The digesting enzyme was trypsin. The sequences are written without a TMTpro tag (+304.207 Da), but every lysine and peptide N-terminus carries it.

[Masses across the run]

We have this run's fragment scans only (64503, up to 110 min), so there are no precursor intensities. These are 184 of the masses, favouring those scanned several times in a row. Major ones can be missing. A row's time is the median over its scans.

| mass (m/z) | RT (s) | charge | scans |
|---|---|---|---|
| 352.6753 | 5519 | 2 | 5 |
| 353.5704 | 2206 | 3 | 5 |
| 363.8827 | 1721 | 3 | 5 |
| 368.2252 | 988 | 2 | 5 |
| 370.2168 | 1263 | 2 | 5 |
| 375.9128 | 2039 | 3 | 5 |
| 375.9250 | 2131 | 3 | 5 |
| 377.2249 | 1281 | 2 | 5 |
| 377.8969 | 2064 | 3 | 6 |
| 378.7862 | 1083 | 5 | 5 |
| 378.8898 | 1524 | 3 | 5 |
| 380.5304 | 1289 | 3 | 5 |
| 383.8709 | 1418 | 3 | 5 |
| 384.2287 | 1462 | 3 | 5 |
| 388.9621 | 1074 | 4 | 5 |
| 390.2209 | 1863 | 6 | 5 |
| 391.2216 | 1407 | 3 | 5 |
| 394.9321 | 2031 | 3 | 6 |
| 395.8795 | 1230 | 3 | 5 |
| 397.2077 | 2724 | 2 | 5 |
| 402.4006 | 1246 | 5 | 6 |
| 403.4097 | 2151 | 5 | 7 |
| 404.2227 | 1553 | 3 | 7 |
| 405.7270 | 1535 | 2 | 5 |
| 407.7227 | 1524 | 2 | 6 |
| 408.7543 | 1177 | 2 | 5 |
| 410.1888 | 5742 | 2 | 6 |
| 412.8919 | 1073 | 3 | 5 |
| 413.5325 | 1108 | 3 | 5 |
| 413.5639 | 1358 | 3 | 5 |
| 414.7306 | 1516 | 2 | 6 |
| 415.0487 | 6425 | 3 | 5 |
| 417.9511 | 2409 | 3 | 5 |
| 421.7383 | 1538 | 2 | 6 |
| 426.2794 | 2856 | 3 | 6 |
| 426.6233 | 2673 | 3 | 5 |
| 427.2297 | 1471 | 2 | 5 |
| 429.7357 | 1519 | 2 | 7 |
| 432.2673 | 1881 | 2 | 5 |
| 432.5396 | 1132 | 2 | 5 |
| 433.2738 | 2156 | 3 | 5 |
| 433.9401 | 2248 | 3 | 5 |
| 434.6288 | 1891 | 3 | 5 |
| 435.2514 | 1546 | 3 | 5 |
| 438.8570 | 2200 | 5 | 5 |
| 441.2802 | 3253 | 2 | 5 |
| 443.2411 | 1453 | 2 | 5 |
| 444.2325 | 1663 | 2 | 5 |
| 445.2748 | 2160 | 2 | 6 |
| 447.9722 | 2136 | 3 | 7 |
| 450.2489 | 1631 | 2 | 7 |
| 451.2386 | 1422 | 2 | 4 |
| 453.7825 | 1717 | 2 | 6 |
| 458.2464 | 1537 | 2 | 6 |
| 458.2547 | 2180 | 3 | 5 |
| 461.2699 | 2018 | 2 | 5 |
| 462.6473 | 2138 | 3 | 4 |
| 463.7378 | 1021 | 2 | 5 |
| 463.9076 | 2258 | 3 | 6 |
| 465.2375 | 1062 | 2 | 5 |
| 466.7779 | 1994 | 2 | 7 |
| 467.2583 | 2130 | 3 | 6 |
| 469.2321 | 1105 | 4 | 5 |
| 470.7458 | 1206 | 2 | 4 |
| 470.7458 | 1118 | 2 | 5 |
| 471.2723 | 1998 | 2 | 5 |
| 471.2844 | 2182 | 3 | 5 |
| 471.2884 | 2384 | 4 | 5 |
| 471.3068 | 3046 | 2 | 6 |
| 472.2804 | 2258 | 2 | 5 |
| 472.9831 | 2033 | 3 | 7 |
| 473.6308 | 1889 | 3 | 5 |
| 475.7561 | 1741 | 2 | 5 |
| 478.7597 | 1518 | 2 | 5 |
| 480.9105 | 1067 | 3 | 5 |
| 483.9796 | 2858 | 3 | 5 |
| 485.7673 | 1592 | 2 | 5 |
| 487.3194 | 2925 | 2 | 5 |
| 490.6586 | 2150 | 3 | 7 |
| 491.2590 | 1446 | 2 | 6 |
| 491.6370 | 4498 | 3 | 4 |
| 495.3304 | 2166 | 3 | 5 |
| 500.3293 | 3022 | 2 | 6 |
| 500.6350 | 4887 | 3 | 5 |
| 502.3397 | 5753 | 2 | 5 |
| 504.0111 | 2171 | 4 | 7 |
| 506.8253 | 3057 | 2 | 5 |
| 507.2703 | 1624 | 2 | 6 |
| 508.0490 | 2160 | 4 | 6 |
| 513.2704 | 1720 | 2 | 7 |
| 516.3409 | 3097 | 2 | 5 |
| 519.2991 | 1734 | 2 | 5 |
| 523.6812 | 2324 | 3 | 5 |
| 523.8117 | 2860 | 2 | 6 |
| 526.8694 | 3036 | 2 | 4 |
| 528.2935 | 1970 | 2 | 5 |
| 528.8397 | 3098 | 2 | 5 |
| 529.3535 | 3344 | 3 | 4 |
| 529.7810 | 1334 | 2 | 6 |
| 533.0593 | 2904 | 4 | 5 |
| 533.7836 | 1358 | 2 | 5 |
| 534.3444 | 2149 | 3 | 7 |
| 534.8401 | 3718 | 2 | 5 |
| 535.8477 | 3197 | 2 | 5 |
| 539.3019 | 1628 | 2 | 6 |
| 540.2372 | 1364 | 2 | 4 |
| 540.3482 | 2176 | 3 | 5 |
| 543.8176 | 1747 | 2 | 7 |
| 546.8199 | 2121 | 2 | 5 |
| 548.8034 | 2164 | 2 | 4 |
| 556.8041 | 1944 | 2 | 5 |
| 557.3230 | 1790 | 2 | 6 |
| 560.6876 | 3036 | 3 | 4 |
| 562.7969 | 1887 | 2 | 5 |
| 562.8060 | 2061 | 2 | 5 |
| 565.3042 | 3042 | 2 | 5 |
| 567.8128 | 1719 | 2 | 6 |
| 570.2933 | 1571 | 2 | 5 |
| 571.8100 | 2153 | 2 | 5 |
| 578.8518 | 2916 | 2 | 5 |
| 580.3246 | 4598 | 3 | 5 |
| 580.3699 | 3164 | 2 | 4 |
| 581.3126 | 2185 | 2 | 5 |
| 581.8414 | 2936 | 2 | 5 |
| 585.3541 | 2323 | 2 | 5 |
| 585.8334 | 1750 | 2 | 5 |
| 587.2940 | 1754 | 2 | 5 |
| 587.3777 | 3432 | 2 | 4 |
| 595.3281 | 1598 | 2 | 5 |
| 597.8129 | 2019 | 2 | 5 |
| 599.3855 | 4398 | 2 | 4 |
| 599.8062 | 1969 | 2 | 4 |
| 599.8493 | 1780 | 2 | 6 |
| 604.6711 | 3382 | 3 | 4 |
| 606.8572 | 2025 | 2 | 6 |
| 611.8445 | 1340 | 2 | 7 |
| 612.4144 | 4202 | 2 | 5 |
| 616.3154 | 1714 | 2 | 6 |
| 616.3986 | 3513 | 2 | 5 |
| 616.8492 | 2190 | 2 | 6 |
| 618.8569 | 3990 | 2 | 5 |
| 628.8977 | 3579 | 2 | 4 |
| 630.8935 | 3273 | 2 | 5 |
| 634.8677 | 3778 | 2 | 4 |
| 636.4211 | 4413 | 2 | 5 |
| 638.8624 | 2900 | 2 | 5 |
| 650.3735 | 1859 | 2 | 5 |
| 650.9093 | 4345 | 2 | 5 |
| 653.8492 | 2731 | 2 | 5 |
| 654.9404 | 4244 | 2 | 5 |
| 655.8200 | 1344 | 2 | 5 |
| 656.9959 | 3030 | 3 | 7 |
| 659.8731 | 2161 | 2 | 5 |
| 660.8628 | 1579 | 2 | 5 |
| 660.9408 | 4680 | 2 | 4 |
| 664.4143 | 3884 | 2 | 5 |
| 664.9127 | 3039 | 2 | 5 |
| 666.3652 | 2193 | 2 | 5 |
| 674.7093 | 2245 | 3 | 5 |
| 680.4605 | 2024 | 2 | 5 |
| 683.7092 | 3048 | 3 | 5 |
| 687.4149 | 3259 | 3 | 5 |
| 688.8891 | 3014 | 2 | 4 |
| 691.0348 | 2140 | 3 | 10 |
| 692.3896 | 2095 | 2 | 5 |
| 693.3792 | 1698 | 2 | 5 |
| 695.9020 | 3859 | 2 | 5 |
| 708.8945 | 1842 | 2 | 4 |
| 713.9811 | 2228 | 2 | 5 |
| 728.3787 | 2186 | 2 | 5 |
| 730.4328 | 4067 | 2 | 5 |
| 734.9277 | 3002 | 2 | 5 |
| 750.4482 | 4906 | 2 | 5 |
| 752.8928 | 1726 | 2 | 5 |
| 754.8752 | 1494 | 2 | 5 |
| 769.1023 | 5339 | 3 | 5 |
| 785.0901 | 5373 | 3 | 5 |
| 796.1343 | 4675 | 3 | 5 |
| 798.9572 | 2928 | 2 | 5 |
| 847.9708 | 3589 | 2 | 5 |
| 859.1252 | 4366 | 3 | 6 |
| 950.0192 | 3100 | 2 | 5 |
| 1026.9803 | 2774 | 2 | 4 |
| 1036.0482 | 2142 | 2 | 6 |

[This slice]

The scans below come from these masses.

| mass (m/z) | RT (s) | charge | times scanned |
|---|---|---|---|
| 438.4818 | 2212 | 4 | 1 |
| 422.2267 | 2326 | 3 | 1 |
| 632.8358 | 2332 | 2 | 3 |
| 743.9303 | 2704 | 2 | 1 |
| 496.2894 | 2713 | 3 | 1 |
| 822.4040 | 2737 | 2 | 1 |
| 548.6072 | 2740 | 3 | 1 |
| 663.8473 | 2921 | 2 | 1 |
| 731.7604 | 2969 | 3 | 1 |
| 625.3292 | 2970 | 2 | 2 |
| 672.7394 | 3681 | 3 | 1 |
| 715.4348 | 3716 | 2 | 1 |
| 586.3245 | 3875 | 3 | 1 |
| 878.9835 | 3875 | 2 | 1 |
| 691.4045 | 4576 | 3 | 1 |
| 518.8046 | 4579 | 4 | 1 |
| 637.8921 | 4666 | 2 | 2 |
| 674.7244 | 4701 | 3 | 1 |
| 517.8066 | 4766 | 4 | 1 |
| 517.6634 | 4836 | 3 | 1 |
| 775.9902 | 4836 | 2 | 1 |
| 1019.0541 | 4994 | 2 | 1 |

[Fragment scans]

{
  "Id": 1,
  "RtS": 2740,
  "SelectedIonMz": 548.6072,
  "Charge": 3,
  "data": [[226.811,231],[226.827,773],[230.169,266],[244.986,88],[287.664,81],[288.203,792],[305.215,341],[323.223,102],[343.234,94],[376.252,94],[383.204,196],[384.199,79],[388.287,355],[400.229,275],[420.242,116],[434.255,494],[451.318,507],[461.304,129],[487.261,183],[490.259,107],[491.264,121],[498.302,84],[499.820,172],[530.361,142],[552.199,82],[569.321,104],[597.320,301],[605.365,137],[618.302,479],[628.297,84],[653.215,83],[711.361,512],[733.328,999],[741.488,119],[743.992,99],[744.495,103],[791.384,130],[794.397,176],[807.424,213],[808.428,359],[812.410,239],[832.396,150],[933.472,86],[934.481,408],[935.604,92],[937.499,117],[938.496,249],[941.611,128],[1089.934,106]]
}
Peak assignments: 400.229 [y3+ +PQR]; 487.261 [y4+ +S]; 618.302 [y5+ +M]; 733.328 [y6+ +D]; 832.396 [y7+ +V]; 434.255 [b1+ +E]; 597.320 [b2+ +Y]; 711.361 [b3+ +N]; 812.410 [b4+ +T]; 383.204 [y3-NH3+]; 794.397 [b4-H2O+]; 569.321 [a2+]; 305.215 [whole tag]
Proposed sequence: EYNTVDMSPQR
Match confidence: 0.99

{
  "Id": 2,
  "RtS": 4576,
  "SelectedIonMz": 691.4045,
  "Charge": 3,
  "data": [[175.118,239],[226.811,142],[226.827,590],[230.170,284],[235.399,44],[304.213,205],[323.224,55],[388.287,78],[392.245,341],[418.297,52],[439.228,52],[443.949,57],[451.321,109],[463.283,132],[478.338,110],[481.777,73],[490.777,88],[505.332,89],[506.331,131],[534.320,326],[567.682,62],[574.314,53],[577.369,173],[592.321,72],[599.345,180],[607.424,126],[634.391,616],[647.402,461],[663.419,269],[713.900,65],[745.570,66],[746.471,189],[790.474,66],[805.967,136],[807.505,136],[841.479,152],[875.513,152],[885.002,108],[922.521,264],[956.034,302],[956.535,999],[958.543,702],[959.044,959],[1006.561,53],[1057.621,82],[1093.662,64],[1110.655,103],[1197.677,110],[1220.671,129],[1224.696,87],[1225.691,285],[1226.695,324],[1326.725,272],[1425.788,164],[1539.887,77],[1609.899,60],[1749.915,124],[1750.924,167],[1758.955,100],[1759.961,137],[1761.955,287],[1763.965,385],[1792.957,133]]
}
Peak assignments: 175.118 [y1+ +R]; 607.424 [y2+ +K]; 304.213 [y2++]; 807.505 [y4+ +AE]; 1110.655 [y6+ +LW(kyn)]; 1197.677 [y7+ +S]; 599.345 [y7++]; 1326.725 [y8+ +E]; 1425.788 [y9+ +V]; 1609.899 [y11+ +AL]; 392.245 [b1+ +S]; 463.283 [b2+ +A]; 534.320 [b3+ +A]; 647.402 [b4+ +L]; 746.471 [b5+ +V]; 875.513 [b6+ +E]; 790.474 [y4-NH3+]; 490.777 [y5-NH3++]; 1057.621 [b8-H2O+]; 506.331 [a3+]
Proposed sequence: SAALVESLW(kyn)AEKR
Match confidence: 0.90

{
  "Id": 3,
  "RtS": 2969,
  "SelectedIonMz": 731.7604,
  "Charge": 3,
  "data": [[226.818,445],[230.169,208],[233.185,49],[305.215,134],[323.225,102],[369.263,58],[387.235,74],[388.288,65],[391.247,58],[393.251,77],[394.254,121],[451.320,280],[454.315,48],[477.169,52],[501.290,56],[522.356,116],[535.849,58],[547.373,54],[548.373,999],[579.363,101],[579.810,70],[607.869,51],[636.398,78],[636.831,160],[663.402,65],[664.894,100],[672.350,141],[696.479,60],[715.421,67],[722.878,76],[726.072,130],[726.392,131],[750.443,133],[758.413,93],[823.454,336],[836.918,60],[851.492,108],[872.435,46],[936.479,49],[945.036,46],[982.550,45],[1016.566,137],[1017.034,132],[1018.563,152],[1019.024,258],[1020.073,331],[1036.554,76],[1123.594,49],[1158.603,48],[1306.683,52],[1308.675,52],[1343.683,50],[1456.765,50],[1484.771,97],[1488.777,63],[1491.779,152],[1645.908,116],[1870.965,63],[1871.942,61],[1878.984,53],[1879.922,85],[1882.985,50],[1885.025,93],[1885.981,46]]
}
Peak assignments: 451.320 [y1+ +K]; 548.373 [y2+ +P]; 663.402 [y3+ +D]; 1036.554 [y7+]; 1123.594 [y8+ +S]; 1343.683 [y10+ +GY]; 672.350 [y10++]; 1456.765 [y11+ +L]; 369.263 [b1++ +K]; 454.315 [b3++ +LG]; 535.849 [b4++ +Y]; 579.363 [b5++ +S]; 607.869 [b6++ +G]; 664.894 [b7++ +N]; 715.421 [b8++ +T]; 1645.908 [b10+ +TD]; 823.454 [b10++]; 1018.563 [y7-H2O+]; 305.215 [whole tag]
Proposed sequence: KLGYSGNTTDPK
Match confidence: 0.99

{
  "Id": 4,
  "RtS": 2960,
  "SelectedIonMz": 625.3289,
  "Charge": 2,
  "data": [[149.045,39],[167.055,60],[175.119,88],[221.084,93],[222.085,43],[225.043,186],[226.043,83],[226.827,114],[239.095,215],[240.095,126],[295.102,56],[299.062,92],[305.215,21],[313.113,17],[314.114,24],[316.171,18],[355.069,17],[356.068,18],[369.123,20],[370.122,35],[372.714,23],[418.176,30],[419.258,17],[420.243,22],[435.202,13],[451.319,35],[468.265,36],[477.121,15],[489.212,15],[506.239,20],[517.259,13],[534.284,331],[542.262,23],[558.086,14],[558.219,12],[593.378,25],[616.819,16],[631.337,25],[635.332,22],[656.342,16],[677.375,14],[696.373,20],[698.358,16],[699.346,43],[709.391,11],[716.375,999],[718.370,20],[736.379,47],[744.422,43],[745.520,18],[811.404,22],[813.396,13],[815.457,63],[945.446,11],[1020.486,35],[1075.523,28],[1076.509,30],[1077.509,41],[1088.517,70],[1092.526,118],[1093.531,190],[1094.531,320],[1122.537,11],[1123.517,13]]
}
Peak assignments: 175.119 [y1+ +R]; 435.202 [y3+ +MQ(deam)]; 506.239 [y4+ +A]; 716.375 [y6+ +PL]; 419.258 [b1+ +N]; 534.284 [b2+ +D]; 631.337 [b3+ +P]; 744.422 [b4+ +L]; 815.457 [b5+ +A]; 418.176 [y3-NH3+]; 489.212 [y4-NH3+]; 699.346 [y6-NH3+]; 813.396 [y7-H2O+]; 517.259 [b2-NH3+]; 616.819 [p-NH3++]; 316.171 [internal-LAM]; 542.262 [internal-PLAMQ(deam)]; 305.215 [whole tag]
Proposed sequence: NDPLAMQ(deam)R
Match confidence: 0.95

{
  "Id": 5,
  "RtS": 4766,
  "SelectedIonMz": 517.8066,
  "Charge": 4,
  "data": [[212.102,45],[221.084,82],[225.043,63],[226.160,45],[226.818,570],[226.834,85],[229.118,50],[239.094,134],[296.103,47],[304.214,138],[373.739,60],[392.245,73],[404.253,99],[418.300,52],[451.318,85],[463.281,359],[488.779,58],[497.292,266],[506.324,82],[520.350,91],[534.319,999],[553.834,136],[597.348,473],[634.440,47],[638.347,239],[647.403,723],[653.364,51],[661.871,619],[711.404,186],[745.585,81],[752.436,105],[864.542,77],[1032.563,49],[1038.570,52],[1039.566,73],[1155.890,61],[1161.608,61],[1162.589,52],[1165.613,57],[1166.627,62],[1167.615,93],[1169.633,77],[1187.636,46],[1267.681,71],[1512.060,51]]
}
Compared with scan 2, this peptide measures about 3.99 Da lighter. Shared peaks include that scan's b1+, b2+, b3+, b4+ and y2++. Moved by the same mass, divided by the ion's charge: that scan's y7++ to 597.348.
Peak assignments: 304.214 [y2++ +KR]; 404.253 [y4++ +AE]; 497.292 [y5++ +W]; 553.834 [y6++ +L]; 597.348 [y7++ +S]; 661.871 [y8++ +E]; 711.404 [y9++ +V]; 392.245 [b1+ +S]; 463.281 [b2+ +A]; 534.319 [b3+ +A]; 647.403 [b4+ +L]; 488.779 [y5-NH3++]; 653.364 [y8-NH3++]; 506.324 [a3+]; 229.118 [internal-VE]
Proposed sequence: SAALVESLWAEKR
Match confidence: 0.99

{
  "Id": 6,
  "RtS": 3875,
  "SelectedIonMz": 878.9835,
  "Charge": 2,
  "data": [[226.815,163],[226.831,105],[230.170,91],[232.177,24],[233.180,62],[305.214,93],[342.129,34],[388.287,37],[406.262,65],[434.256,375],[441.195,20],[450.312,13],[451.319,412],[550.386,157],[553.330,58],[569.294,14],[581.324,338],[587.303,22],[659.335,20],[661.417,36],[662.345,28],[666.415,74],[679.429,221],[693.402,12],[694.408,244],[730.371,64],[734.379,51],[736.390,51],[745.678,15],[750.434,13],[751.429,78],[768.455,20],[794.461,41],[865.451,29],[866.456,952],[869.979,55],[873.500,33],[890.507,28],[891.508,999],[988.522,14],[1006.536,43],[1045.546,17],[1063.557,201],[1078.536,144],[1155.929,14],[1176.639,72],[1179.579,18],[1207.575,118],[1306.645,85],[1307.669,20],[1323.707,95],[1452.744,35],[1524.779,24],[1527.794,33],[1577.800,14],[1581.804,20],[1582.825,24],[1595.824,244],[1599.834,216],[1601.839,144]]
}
Peak assignments: 451.319 [y1+ +K]; 550.386 [y2+ +V]; 679.429 [y3+ +E]; 794.461 [y4+ +D]; 891.508 [y5+ +P]; 1006.536 [y6+ +D]; 1063.557 [y7+ +G]; 1176.639 [y8+ +I]; 1323.707 [y9+ +F]; 434.256 [b1+ +E]; 581.324 [b2+ +F]; 694.408 [b3+ +I]; 751.429 [b4+ +G]; 866.456 [b5+ +D]; 1078.536 [b7+ +PD]; 1207.575 [b8+ +E]; 1306.645 [b9+ +V]; 661.417 [y3-H2O+]; 873.500 [y5-H2O+]; 988.522 [y6-H2O+]; 1045.546 [y7-H2O+]; 406.262 [a1+]; 553.330 [a2+]; 666.415 [a3+]; 1179.579 [a8+]; 869.979 [p-H2O++]; 342.129 [internal-PDE]; 441.195 [internal-PDEV]; 305.214 [whole tag]
Proposed sequence: EFIGDPDEVK
Match confidence: 0.99

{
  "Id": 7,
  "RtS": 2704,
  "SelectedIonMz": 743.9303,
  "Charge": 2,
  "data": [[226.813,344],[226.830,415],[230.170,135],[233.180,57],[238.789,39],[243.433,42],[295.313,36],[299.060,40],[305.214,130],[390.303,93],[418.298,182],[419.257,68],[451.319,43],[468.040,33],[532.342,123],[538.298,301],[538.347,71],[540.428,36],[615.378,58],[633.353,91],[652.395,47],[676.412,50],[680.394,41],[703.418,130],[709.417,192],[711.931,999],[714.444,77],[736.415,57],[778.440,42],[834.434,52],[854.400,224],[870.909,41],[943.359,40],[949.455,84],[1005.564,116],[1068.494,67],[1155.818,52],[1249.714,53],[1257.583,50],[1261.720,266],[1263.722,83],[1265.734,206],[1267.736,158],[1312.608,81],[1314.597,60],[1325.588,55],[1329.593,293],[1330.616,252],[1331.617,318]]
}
Peak assignments: 451.319 [y1+ +K]; 538.347 [y2+ +S]; 652.395 [y3+ +N]; 709.417 [y4+ +G]; 418.298 [b1+ +I]; 532.342 [b2+ +N]; 778.440 [b4+ +M(ox)V]; 1005.564 [y7-CH4SO+]; 615.378 [b3-CH4SO+]; 714.444 [b4-CH4SO+]; 390.303 [a1+]; 711.931 [p-CH4SO++]; 305.214 [whole tag]
Proposed sequence: INM(ox)VGNSK
Match confidence: 0.90
Looks chimeric with: NVDNSDSYLR/2 at m/z 743.88, with 538.298 [y4+]; 633.353 [b3+]; 854.400 [y7+]; 949.455 [b6+]; 1068.494 [y9+]

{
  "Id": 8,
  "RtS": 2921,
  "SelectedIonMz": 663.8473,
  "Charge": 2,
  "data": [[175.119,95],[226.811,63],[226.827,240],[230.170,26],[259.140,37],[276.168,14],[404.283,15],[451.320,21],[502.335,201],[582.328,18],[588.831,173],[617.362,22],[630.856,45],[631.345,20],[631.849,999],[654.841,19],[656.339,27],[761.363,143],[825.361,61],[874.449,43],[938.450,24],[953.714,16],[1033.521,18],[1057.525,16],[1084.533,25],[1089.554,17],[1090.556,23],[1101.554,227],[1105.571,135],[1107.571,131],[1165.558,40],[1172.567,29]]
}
Peak assignments: 175.119 [y1+ +R]; 276.168 [y2+ +T]; 502.335 [y4+ +IL]; 617.362 [y5+ +D]; 825.361 [b4+]; 938.450 [b5+ +I]; 259.140 [y2-NH3+]; 761.363 [b4-CH4SO+]; 874.449 [b5-CH4SO+]; 1033.521 [b6-H2O+]; 631.849 [p-CH4SO++]; 654.841 [p-H2O++]
Proposed sequence: M(ox)EEDILTR
Match confidence: 0.99

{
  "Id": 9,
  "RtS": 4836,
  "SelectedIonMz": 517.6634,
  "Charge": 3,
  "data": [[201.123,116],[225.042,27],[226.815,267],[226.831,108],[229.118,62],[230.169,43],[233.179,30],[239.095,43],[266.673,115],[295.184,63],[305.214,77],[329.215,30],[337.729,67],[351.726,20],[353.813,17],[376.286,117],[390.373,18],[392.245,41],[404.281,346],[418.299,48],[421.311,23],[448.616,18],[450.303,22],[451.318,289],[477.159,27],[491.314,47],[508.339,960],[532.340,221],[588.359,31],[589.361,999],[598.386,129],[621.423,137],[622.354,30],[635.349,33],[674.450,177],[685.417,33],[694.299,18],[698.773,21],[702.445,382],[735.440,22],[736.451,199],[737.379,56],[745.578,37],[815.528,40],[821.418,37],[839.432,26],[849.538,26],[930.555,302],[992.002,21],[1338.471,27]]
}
Peak assignments: 451.318 [y1+ +K]; 508.339 [y2+ +G]; 621.423 [y3+ +L]; 736.451 [y4+ +D]; 849.538 [y5+ +L]; 404.281 [b1+ +V]; 532.340 [b2+ +Q]; 589.361 [b3+ +G]; 702.445 [b4+ +I]; 815.528 [b5+ +L]; 930.555 [b6+ +D]; 491.314 [y2-NH3+]; 685.417 [b4-NH3+]; 376.286 [a1+]; 674.450 [a4+]; 201.123 [internal-LD-CO]; 229.118 [internal-LD]; 305.214 [whole tag]
Proposed sequence: VQGILDLGK
Match confidence: 0.99

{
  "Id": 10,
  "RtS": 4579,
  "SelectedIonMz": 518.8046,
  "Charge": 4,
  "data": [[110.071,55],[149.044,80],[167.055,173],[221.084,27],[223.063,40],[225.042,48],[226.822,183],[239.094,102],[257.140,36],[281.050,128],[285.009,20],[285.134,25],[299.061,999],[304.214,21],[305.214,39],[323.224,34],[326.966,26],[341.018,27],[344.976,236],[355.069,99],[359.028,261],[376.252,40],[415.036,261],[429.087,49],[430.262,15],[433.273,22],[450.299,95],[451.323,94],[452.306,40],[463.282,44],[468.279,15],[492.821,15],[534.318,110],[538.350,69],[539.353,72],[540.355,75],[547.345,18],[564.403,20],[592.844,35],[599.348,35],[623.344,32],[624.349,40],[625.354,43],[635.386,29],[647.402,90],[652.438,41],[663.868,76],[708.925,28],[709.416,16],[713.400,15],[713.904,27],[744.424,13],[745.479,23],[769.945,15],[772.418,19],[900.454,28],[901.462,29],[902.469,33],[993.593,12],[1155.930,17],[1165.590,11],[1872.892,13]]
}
Peak assignments: 304.214 [y2++ +KR]; 599.348 [y7++]; 663.868 [y8++ +E]; 713.400 [y9++ +V]; 769.945 [y10++ +L]; 463.282 [b2+ +SA]; 534.318 [b3+ +A]; 647.402 [b4+ +L]; 305.214 [whole tag]
Proposed sequence: SAALVESLW(kyn)AEKR
Match confidence: 0.30

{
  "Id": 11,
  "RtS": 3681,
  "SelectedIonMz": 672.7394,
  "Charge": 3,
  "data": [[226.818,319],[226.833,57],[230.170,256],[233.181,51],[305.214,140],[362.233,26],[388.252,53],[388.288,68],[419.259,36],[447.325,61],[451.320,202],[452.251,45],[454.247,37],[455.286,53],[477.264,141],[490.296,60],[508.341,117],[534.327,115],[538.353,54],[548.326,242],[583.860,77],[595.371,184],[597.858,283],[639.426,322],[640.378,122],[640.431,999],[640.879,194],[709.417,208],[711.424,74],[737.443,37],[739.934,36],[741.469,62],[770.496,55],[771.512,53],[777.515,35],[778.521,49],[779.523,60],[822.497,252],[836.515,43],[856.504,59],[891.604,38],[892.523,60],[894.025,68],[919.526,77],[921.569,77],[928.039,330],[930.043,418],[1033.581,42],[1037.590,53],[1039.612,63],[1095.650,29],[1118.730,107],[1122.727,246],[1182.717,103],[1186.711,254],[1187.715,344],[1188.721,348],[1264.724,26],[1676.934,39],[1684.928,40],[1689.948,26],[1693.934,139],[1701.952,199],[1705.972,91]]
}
Peak assignments: 451.320 [y1+ +K]; 538.353 [y2+ +S]; 595.371 [y3+ +G]; 709.417 [y4+ +N]; 822.497 [y5+ +L]; 921.569 [y6+ +V]; 362.233 [b1+ +G]; 477.264 [b2+ +D]; 455.286 [b3++ +K]; 1095.650 [b4+ +W]; 548.326 [b4++]; 597.858 [b5++ +V]; 711.424 [b7++ +LN]; 739.934 [b8++ +G]; 305.214 [whole tag]
Proposed sequence: GDKWVLNGSK
Match confidence: 0.99

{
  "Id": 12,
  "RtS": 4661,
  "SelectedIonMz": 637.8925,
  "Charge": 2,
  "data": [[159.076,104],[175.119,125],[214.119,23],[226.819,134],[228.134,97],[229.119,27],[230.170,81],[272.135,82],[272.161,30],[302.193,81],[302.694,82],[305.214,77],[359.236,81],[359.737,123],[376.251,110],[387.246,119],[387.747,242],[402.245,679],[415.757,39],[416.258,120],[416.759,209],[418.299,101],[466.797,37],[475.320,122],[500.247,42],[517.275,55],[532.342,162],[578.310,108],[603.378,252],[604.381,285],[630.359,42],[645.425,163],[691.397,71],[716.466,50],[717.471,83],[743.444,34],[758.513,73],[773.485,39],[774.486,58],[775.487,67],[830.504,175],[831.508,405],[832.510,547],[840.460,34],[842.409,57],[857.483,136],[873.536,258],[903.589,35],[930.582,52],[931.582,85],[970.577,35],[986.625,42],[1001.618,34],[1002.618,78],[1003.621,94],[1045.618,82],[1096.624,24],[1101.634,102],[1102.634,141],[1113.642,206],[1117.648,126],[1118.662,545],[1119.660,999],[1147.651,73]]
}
Peak assignments: 175.119 [y1+ +R]; 402.245 [y3+ +LN]; 517.275 [y4+ +D]; 630.359 [y5+ +L]; 743.444 [y6+ +L]; 857.483 [y7+ +N]; 418.299 [b1+ +I]; 532.342 [b2+ +N]; 645.425 [b3+ +L]; 758.513 [b4+ +L]; 873.536 [b5+ +D]; 986.625 [b6+ +L]; 272.135 [y2-NH3+]; 500.247 [y4-NH3+]; 840.460 [y7-NH3+]; 305.214 [whole tag]
Proposed sequence: INLLDLNR
Match confidence: 0.99

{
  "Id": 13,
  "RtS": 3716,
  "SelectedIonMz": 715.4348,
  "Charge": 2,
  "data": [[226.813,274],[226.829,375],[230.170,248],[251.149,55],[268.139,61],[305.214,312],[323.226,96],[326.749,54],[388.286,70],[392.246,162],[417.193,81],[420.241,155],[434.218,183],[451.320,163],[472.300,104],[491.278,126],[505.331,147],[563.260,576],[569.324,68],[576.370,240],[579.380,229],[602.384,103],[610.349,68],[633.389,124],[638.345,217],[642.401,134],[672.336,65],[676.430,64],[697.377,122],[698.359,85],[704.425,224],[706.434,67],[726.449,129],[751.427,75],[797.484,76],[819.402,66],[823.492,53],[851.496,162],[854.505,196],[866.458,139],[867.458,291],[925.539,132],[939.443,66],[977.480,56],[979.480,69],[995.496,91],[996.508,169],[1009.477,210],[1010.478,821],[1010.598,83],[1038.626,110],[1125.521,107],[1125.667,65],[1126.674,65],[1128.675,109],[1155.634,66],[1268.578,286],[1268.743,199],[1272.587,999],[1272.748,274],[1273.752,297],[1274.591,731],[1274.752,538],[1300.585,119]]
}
Peak assignments: 579.380 [y2+ +KQ]; 726.449 [y3+ +F]; 797.484 [y4+ +A]; 854.505 [y5+ +G]; 925.539 [y6+ +A]; 1038.626 [y7+ +L]; 392.246 [b1+ +S]; 505.331 [b2+ +L]; 576.370 [b3+ +A]; 633.389 [b4+ +G]; 704.425 [b5+ +A]; 851.496 [b6+ +F]; 642.401 [b7++ +K]; 676.430 [a5+]; 706.434 [p-H2O++]; 305.214 [whole tag]
Proposed sequence: SLAGAFKQ
Match confidence: 0.99
Looks chimeric with: DAFIDEMQR/2 at m/z 714.86, with 434.218 [y3+]; 491.278 [b2+]; 563.260 [y4+]; 638.345 [b3+]; 751.427 [b4+]; 866.458 [b5+]; 995.496 [b6+]; 1009.477 [y8+]

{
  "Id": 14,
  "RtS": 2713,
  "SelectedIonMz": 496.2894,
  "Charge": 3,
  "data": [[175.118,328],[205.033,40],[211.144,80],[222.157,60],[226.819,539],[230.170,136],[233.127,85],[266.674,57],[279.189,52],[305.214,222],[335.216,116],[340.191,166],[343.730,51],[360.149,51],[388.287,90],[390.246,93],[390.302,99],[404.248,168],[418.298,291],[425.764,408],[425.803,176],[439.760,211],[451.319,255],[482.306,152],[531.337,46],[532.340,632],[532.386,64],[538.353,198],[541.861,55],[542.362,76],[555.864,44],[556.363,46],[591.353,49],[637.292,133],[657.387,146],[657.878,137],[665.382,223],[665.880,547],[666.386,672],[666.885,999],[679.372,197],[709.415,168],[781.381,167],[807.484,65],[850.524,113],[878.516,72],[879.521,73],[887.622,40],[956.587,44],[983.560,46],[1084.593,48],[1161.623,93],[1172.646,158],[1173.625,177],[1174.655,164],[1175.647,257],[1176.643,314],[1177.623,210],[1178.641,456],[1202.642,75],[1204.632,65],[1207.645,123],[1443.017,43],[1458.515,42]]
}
Same neutral mass as scan 7, at another charge and at about the same time. Shared peaks include that scan's b1+, b2+, y1+, y2+ and y4+.
Peak assignments: 451.319 [y1+ +K]; 538.353 [y2+ +S]; 709.415 [y4+ +GN]; 418.298 [b1+ +I]; 532.340 [b2+ +N]; 679.372 [b3+ +M(ox)]; 390.302 [a1+]; 305.214 [whole tag]
Proposed sequence: INM(ox)VGNSK
Match confidence: 0.99

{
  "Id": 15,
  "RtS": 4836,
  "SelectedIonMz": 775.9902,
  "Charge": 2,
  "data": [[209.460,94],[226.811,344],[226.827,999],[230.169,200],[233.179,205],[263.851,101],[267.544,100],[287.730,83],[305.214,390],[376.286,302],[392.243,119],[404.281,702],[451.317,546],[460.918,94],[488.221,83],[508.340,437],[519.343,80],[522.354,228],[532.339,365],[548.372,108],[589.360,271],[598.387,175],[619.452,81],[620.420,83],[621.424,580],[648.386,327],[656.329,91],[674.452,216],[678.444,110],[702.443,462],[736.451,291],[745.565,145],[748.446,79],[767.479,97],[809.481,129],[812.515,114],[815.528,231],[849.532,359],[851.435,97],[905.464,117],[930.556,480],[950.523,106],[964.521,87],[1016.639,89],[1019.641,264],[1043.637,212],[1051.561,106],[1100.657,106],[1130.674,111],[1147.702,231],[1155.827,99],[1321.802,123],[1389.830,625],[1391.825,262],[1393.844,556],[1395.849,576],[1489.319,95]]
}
The same neutral mass as scan 9, in a different charge state and at about the same time. The peaks in common include scan 9's b4+, b5+, b6+, y1+, y2+, y3+, y4+ and y5+.
Peak assignments: 451.317 [y1+ +K]; 508.340 [y2+ +G]; 621.424 [y3+ +L]; 736.451 [y4+ +D]; 849.532 [y5+ +L]; 1019.641 [y7+ +GI]; 1147.702 [y8+ +Q]; 404.281 [b1+ +V]; 532.339 [b2+ +Q]; 589.360 [b3+ +G]; 702.443 [b4+ +I]; 815.528 [b5+ +L]; 930.556 [b6+ +D]; 1043.637 [b7+ +L]; 1100.657 [b8+ +G]; 1130.674 [y8-NH3+]; 376.286 [a1+]; 674.452 [a4+]; 767.479 [p-NH3++]; 305.214 [whole tag]
Proposed sequence: VQGILDLGK
Match confidence: 0.99

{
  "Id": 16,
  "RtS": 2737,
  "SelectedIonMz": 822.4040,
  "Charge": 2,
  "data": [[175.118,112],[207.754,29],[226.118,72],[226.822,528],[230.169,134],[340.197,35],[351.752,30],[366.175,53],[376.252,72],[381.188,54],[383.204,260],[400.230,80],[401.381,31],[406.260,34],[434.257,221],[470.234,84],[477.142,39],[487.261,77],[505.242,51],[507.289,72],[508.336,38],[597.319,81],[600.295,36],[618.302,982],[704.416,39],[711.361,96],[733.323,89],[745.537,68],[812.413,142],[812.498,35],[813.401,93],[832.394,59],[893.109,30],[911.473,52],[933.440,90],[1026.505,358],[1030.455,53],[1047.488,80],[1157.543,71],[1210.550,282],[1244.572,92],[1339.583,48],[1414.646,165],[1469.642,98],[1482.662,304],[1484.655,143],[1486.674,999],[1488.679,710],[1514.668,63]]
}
The same neutral mass as scan 1, at another charge and at about the same time. The peaks in common include scan 1's b2+, b3+, b4+, y3+, y4+, y5+, y6+ and y7+.
Peak assignments: 175.118 [y1+ +R]; 400.230 [y3+ +PQ]; 487.261 [y4+ +S]; 618.302 [y5+ +M]; 733.323 [y6+ +D]; 832.394 [y7+ +V]; 933.440 [y8+ +T]; 1047.488 [y9+ +N]; 1210.550 [y10+ +Y]; 434.257 [b1+ +E]; 597.319 [b2+ +Y]; 711.361 [b3+ +N]; 812.413 [b4+ +T]; 911.473 [b5+ +V]; 1026.505 [b6+ +D]; 1157.543 [b7+ +M]; 1244.572 [b8+ +S]; 383.204 [y3-NH3+]; 470.234 [y4-NH3+]; 600.295 [y5-H2O+]; 1030.455 [y9-NH3+]; 406.260 [a1+]; 813.401 [p-H2O++]; 226.118 [internal-PQ]
Proposed sequence: EYNTVDMSPQR
Match confidence: 0.99

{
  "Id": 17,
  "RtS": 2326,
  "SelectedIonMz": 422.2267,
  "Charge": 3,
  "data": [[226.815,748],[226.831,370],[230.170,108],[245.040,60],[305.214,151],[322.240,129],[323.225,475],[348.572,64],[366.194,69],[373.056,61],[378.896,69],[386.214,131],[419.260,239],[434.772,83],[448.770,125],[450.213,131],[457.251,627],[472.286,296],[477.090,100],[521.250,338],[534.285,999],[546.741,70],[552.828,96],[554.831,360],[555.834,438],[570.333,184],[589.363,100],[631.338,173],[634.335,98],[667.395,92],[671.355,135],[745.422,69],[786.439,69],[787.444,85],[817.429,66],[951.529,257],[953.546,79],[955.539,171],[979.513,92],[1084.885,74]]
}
Against scan 4, this peptide measures about 15.02 Da heavier. The peaks in common include scan 4's b1+, b2+ and b3+. Shifted by that mass: that scan's y3+ to 450.213, y4+ to 521.250.
Peak assignments: 450.213 [y3+ +M(ox)QR]; 521.250 [y4+ +A]; 634.335 [y5+ +L]; 366.194 [y6++ +P]; 419.260 [b1+ +N]; 534.285 [b2+ +D]; 631.338 [b3+ +P]; 386.214 [y3-CH4SO+]; 457.251 [y4-CH4SO+]; 570.333 [y5-CH4SO+]; 305.214 [whole tag]
Proposed sequence: NDPLAM(ox)QR
Match confidence: 0.98

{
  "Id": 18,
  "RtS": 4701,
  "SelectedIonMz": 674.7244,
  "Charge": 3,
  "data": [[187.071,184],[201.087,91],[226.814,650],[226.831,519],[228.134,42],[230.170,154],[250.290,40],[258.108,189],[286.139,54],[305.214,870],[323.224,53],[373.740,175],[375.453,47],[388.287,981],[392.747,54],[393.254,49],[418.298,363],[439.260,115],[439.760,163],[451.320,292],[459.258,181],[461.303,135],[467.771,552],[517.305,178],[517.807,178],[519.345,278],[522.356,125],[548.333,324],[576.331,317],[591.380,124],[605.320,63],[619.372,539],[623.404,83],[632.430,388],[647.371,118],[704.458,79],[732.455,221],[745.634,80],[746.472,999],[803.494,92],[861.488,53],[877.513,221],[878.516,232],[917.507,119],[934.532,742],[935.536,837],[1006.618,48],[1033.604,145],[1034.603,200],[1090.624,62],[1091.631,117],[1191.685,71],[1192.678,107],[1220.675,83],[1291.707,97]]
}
Peak assignments: 451.320 [y1+ +K]; 548.333 [y2+ +D(-h2o)]; 619.372 [y3+ +A]; 732.455 [y4+ +I]; 803.494 [y5+ +A]; 418.298 [b1+ +I]; 519.345 [b2+ +T]; 632.430 [b3+ +L]; 746.472 [b4+ +N]; 877.513 [b5+ +M]; 934.532 [b6+ +G]; 1033.604 [b7+ +V]; 1090.624 [b8+ +G]; 917.507 [b6-NH3+]; 258.108 [internal-GEA]; 286.139 [internal-VGE]; 305.214 [whole tag]; 878.516 [b5+ isotope]; 935.536 [b6+ isotope]
Proposed sequence: ITLNMGVGEAIAD(-h2o)K
Match confidence: 0.90

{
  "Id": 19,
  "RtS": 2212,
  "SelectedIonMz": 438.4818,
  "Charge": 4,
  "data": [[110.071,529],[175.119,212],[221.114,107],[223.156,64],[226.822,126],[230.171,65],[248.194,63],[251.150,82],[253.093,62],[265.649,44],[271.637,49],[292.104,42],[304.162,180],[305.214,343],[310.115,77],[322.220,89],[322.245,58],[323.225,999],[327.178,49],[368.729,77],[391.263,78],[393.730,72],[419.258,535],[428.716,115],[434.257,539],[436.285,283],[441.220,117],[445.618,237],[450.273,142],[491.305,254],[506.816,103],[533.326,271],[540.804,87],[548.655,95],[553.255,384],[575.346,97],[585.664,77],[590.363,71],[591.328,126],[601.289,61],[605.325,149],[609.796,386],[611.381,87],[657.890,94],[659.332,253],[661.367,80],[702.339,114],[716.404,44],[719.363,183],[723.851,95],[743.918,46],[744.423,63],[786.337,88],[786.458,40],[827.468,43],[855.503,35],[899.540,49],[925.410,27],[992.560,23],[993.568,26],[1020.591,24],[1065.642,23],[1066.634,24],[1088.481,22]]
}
Peak assignments: 175.119 [y1+ +R]; 304.162 [y2+ +E]; 441.220 [y3+ +H]; 221.114 [y3++]; 271.637 [y4++ +T]; 786.337 [y6+ +DE]; 553.255 [y8++ +YR]; 609.796 [y9++ +L]; 659.332 [y10++ +V]; 434.257 [b1+ +E]; 533.326 [b2+ +V]; 540.804 [b6++]; 605.325 [b7++ +E]; 925.410 [y7-NH3+]; 1088.481 [y8-NH3+]; 601.289 [y9-NH3++]; 110.071 [immonium H]; 305.214 [whole tag]
Proposed sequence: EVLYRDETHER
Match confidence: 0.99

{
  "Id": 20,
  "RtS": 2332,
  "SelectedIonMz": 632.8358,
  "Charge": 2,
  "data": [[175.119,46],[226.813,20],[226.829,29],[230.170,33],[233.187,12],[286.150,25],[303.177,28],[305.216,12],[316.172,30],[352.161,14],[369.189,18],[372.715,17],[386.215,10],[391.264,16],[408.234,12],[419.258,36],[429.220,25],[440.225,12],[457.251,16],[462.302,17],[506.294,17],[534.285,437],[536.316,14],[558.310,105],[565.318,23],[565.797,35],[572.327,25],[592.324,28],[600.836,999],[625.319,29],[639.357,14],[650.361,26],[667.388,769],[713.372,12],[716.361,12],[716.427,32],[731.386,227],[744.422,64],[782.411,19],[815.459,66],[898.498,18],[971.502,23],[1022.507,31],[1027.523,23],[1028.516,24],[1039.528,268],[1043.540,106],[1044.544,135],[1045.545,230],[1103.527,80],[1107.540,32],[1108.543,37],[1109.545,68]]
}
Compared with scan 4, the neutral mass is about 15.01 Da heavier. The peaks in common include scan 4's b1+, b2+, b4+, b5+ and y1+. Moved by the same mass: that scan's y6+ to 731.386.
Peak assignments: 175.119 [y1+ +R]; 303.177 [y2+ +Q]; 731.386 [y6+]; 419.258 [b1+ +N]; 534.285 [b2+ +D]; 744.422 [b4+ +PL]; 815.459 [b5+ +A]; 286.150 [y2-NH3+]; 386.215 [y3-CH4SO+]; 457.251 [y4-CH4SO+]; 667.388 [y6-CH4SO+]; 782.411 [y7-CH4SO+]; 898.498 [b6-CH4SO+]; 391.264 [a1+]; 506.294 [a2+]; 716.427 [a4+]; 600.836 [p-CH4SO++]; 429.220 [internal-PLAM(ox)]; 305.216 [whole tag]
Proposed sequence: NDPLAM(ox)QR
Match confidence: 0.99

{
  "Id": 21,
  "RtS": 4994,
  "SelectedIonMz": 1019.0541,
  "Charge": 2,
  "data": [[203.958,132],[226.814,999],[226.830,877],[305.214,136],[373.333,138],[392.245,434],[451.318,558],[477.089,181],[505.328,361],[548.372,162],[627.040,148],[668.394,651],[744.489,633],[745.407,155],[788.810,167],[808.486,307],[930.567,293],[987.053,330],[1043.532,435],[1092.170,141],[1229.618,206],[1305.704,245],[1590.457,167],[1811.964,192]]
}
Peak assignments: 451.318 [y1+ +K]; 808.486 [y4+ +PM(ox)I]; 392.245 [b1+ +S]; 505.328 [b2+ +I]; 668.394 [b3+ +Y]; 1043.532 [b6+ +PYD]; 1229.618 [b7+ +W]; 744.489 [y4-CH4SO+]; 930.567 [y5-CH4SO+]; 1305.704 [y8-CH4SO+]; 987.053 [p-CH4SO++]; 305.214 [whole tag]
Proposed sequence: SIYPYDWPM(ox)IK
Match confidence: 0.99

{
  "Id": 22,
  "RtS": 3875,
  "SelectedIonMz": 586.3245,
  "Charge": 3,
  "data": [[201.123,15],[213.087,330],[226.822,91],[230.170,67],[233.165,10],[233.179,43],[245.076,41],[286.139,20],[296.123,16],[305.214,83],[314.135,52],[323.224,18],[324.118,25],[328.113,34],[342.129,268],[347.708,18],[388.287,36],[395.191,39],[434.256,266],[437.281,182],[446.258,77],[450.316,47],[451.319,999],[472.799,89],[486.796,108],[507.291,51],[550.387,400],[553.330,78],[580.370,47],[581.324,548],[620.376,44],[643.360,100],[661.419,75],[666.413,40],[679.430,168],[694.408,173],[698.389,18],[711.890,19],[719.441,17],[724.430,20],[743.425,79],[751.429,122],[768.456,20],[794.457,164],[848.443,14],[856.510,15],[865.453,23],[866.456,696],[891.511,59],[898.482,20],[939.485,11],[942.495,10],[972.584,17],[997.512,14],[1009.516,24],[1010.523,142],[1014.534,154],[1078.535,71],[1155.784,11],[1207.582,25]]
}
Same neutral mass as scan 6, in a different charge state and at about the same time. Recurring here: that scan's b5+, b7+, b8+, y1+, y2+, y3+, y4+ and y5+.
Peak assignments: 451.319 [y1+ +K]; 550.387 [y2+ +V]; 679.430 [y3+ +E]; 794.457 [y4+ +D]; 891.511 [y5+ +P]; 446.258 [y5++]; 434.256 [b1+ +E]; 581.324 [b2+ +F]; 694.408 [b3+ +I]; 751.429 [b4+ +G]; 866.456 [b5+ +D]; 1078.535 [b7+ +PD]; 1207.582 [b8+ +E]; 661.419 [y3-H2O+]; 848.443 [b5-H2O+]; 553.330 [a2+]; 666.413 [a3+]; 213.087 [internal-DP]; 245.076 [internal-DE]; 286.139 [internal-IGD]; 324.118 [internal-PDE-H2O]; 328.113 [internal-DPD]; 342.129 [internal-PDE]; 305.214 [whole tag]
Proposed sequence: EFIGDPDEVK
Match confidence: 0.99

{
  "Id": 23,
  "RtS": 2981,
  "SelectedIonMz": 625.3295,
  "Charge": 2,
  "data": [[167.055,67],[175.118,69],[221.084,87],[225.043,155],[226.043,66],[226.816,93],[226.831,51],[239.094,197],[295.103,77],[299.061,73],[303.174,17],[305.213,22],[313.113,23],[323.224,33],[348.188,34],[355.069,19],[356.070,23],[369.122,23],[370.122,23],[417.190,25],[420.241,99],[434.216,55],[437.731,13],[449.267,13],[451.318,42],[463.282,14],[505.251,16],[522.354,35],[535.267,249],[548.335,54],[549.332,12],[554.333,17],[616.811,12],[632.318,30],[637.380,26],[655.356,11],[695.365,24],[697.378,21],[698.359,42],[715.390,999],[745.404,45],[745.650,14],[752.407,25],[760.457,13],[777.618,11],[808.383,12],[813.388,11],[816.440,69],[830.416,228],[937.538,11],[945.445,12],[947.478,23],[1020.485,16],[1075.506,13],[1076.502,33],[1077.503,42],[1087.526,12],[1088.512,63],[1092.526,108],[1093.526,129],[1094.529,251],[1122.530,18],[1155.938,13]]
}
Peak assignments: 175.118 [y1+ +R]; 303.174 [y2+ +Q]; 434.216 [y3+ +M]; 505.251 [y4+ +A]; 715.390 [y6+ +PL]; 830.416 [y7+ +D]; 420.241 [b1+ +N(deam)]; 535.267 [b2+ +D]; 632.318 [b3+ +P]; 745.404 [b4+ +L]; 816.440 [b5+ +A]; 947.478 [b6+ +M]; 417.190 [y3-NH3+]; 698.359 [y6-NH3+]; 813.388 [y7-NH3+]; 616.811 [p-NH3++]; 305.213 [whole tag]
Proposed sequence: N(deam)DPLAMQR
Match confidence: 0.99

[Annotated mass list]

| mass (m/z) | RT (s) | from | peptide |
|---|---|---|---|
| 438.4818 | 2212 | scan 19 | EVLYRDETHER |
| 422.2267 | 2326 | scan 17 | NDPLAM(ox)QR |
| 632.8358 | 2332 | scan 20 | NDPLAM(ox)QR |
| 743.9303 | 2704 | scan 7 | INM(ox)VGNSK |
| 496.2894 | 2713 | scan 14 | INM(ox)VGNSK |
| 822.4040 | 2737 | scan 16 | EYNTVDMSPQR |
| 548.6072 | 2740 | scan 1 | EYNTVDMSPQR |
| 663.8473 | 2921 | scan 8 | M(ox)EEDILTR |
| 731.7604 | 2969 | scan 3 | KLGYSGNTTDPK |
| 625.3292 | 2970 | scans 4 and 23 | N(deam)DPLAMQR |
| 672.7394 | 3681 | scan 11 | GDKWVLNGSK |
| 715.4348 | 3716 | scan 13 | SLAGAFKQ |
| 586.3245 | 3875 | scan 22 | EFIGDPDEVK |
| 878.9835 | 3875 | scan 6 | EFIGDPDEVK |
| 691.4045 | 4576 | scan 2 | SAALVESLW(kyn)AEKR |
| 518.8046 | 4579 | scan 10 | SAALVESLW(kyn)AEKR (only a guess) |
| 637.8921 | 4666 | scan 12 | INLLDLNR |
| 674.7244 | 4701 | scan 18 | ITLNMGVGEAIAD(-h2o)K |
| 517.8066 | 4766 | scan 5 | SAALVESLWAEKR |
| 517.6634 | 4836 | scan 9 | VQGILDLGK |
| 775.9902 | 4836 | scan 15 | VQGILDLGK |
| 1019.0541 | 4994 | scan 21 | SIYPYDWPM(ox)IK |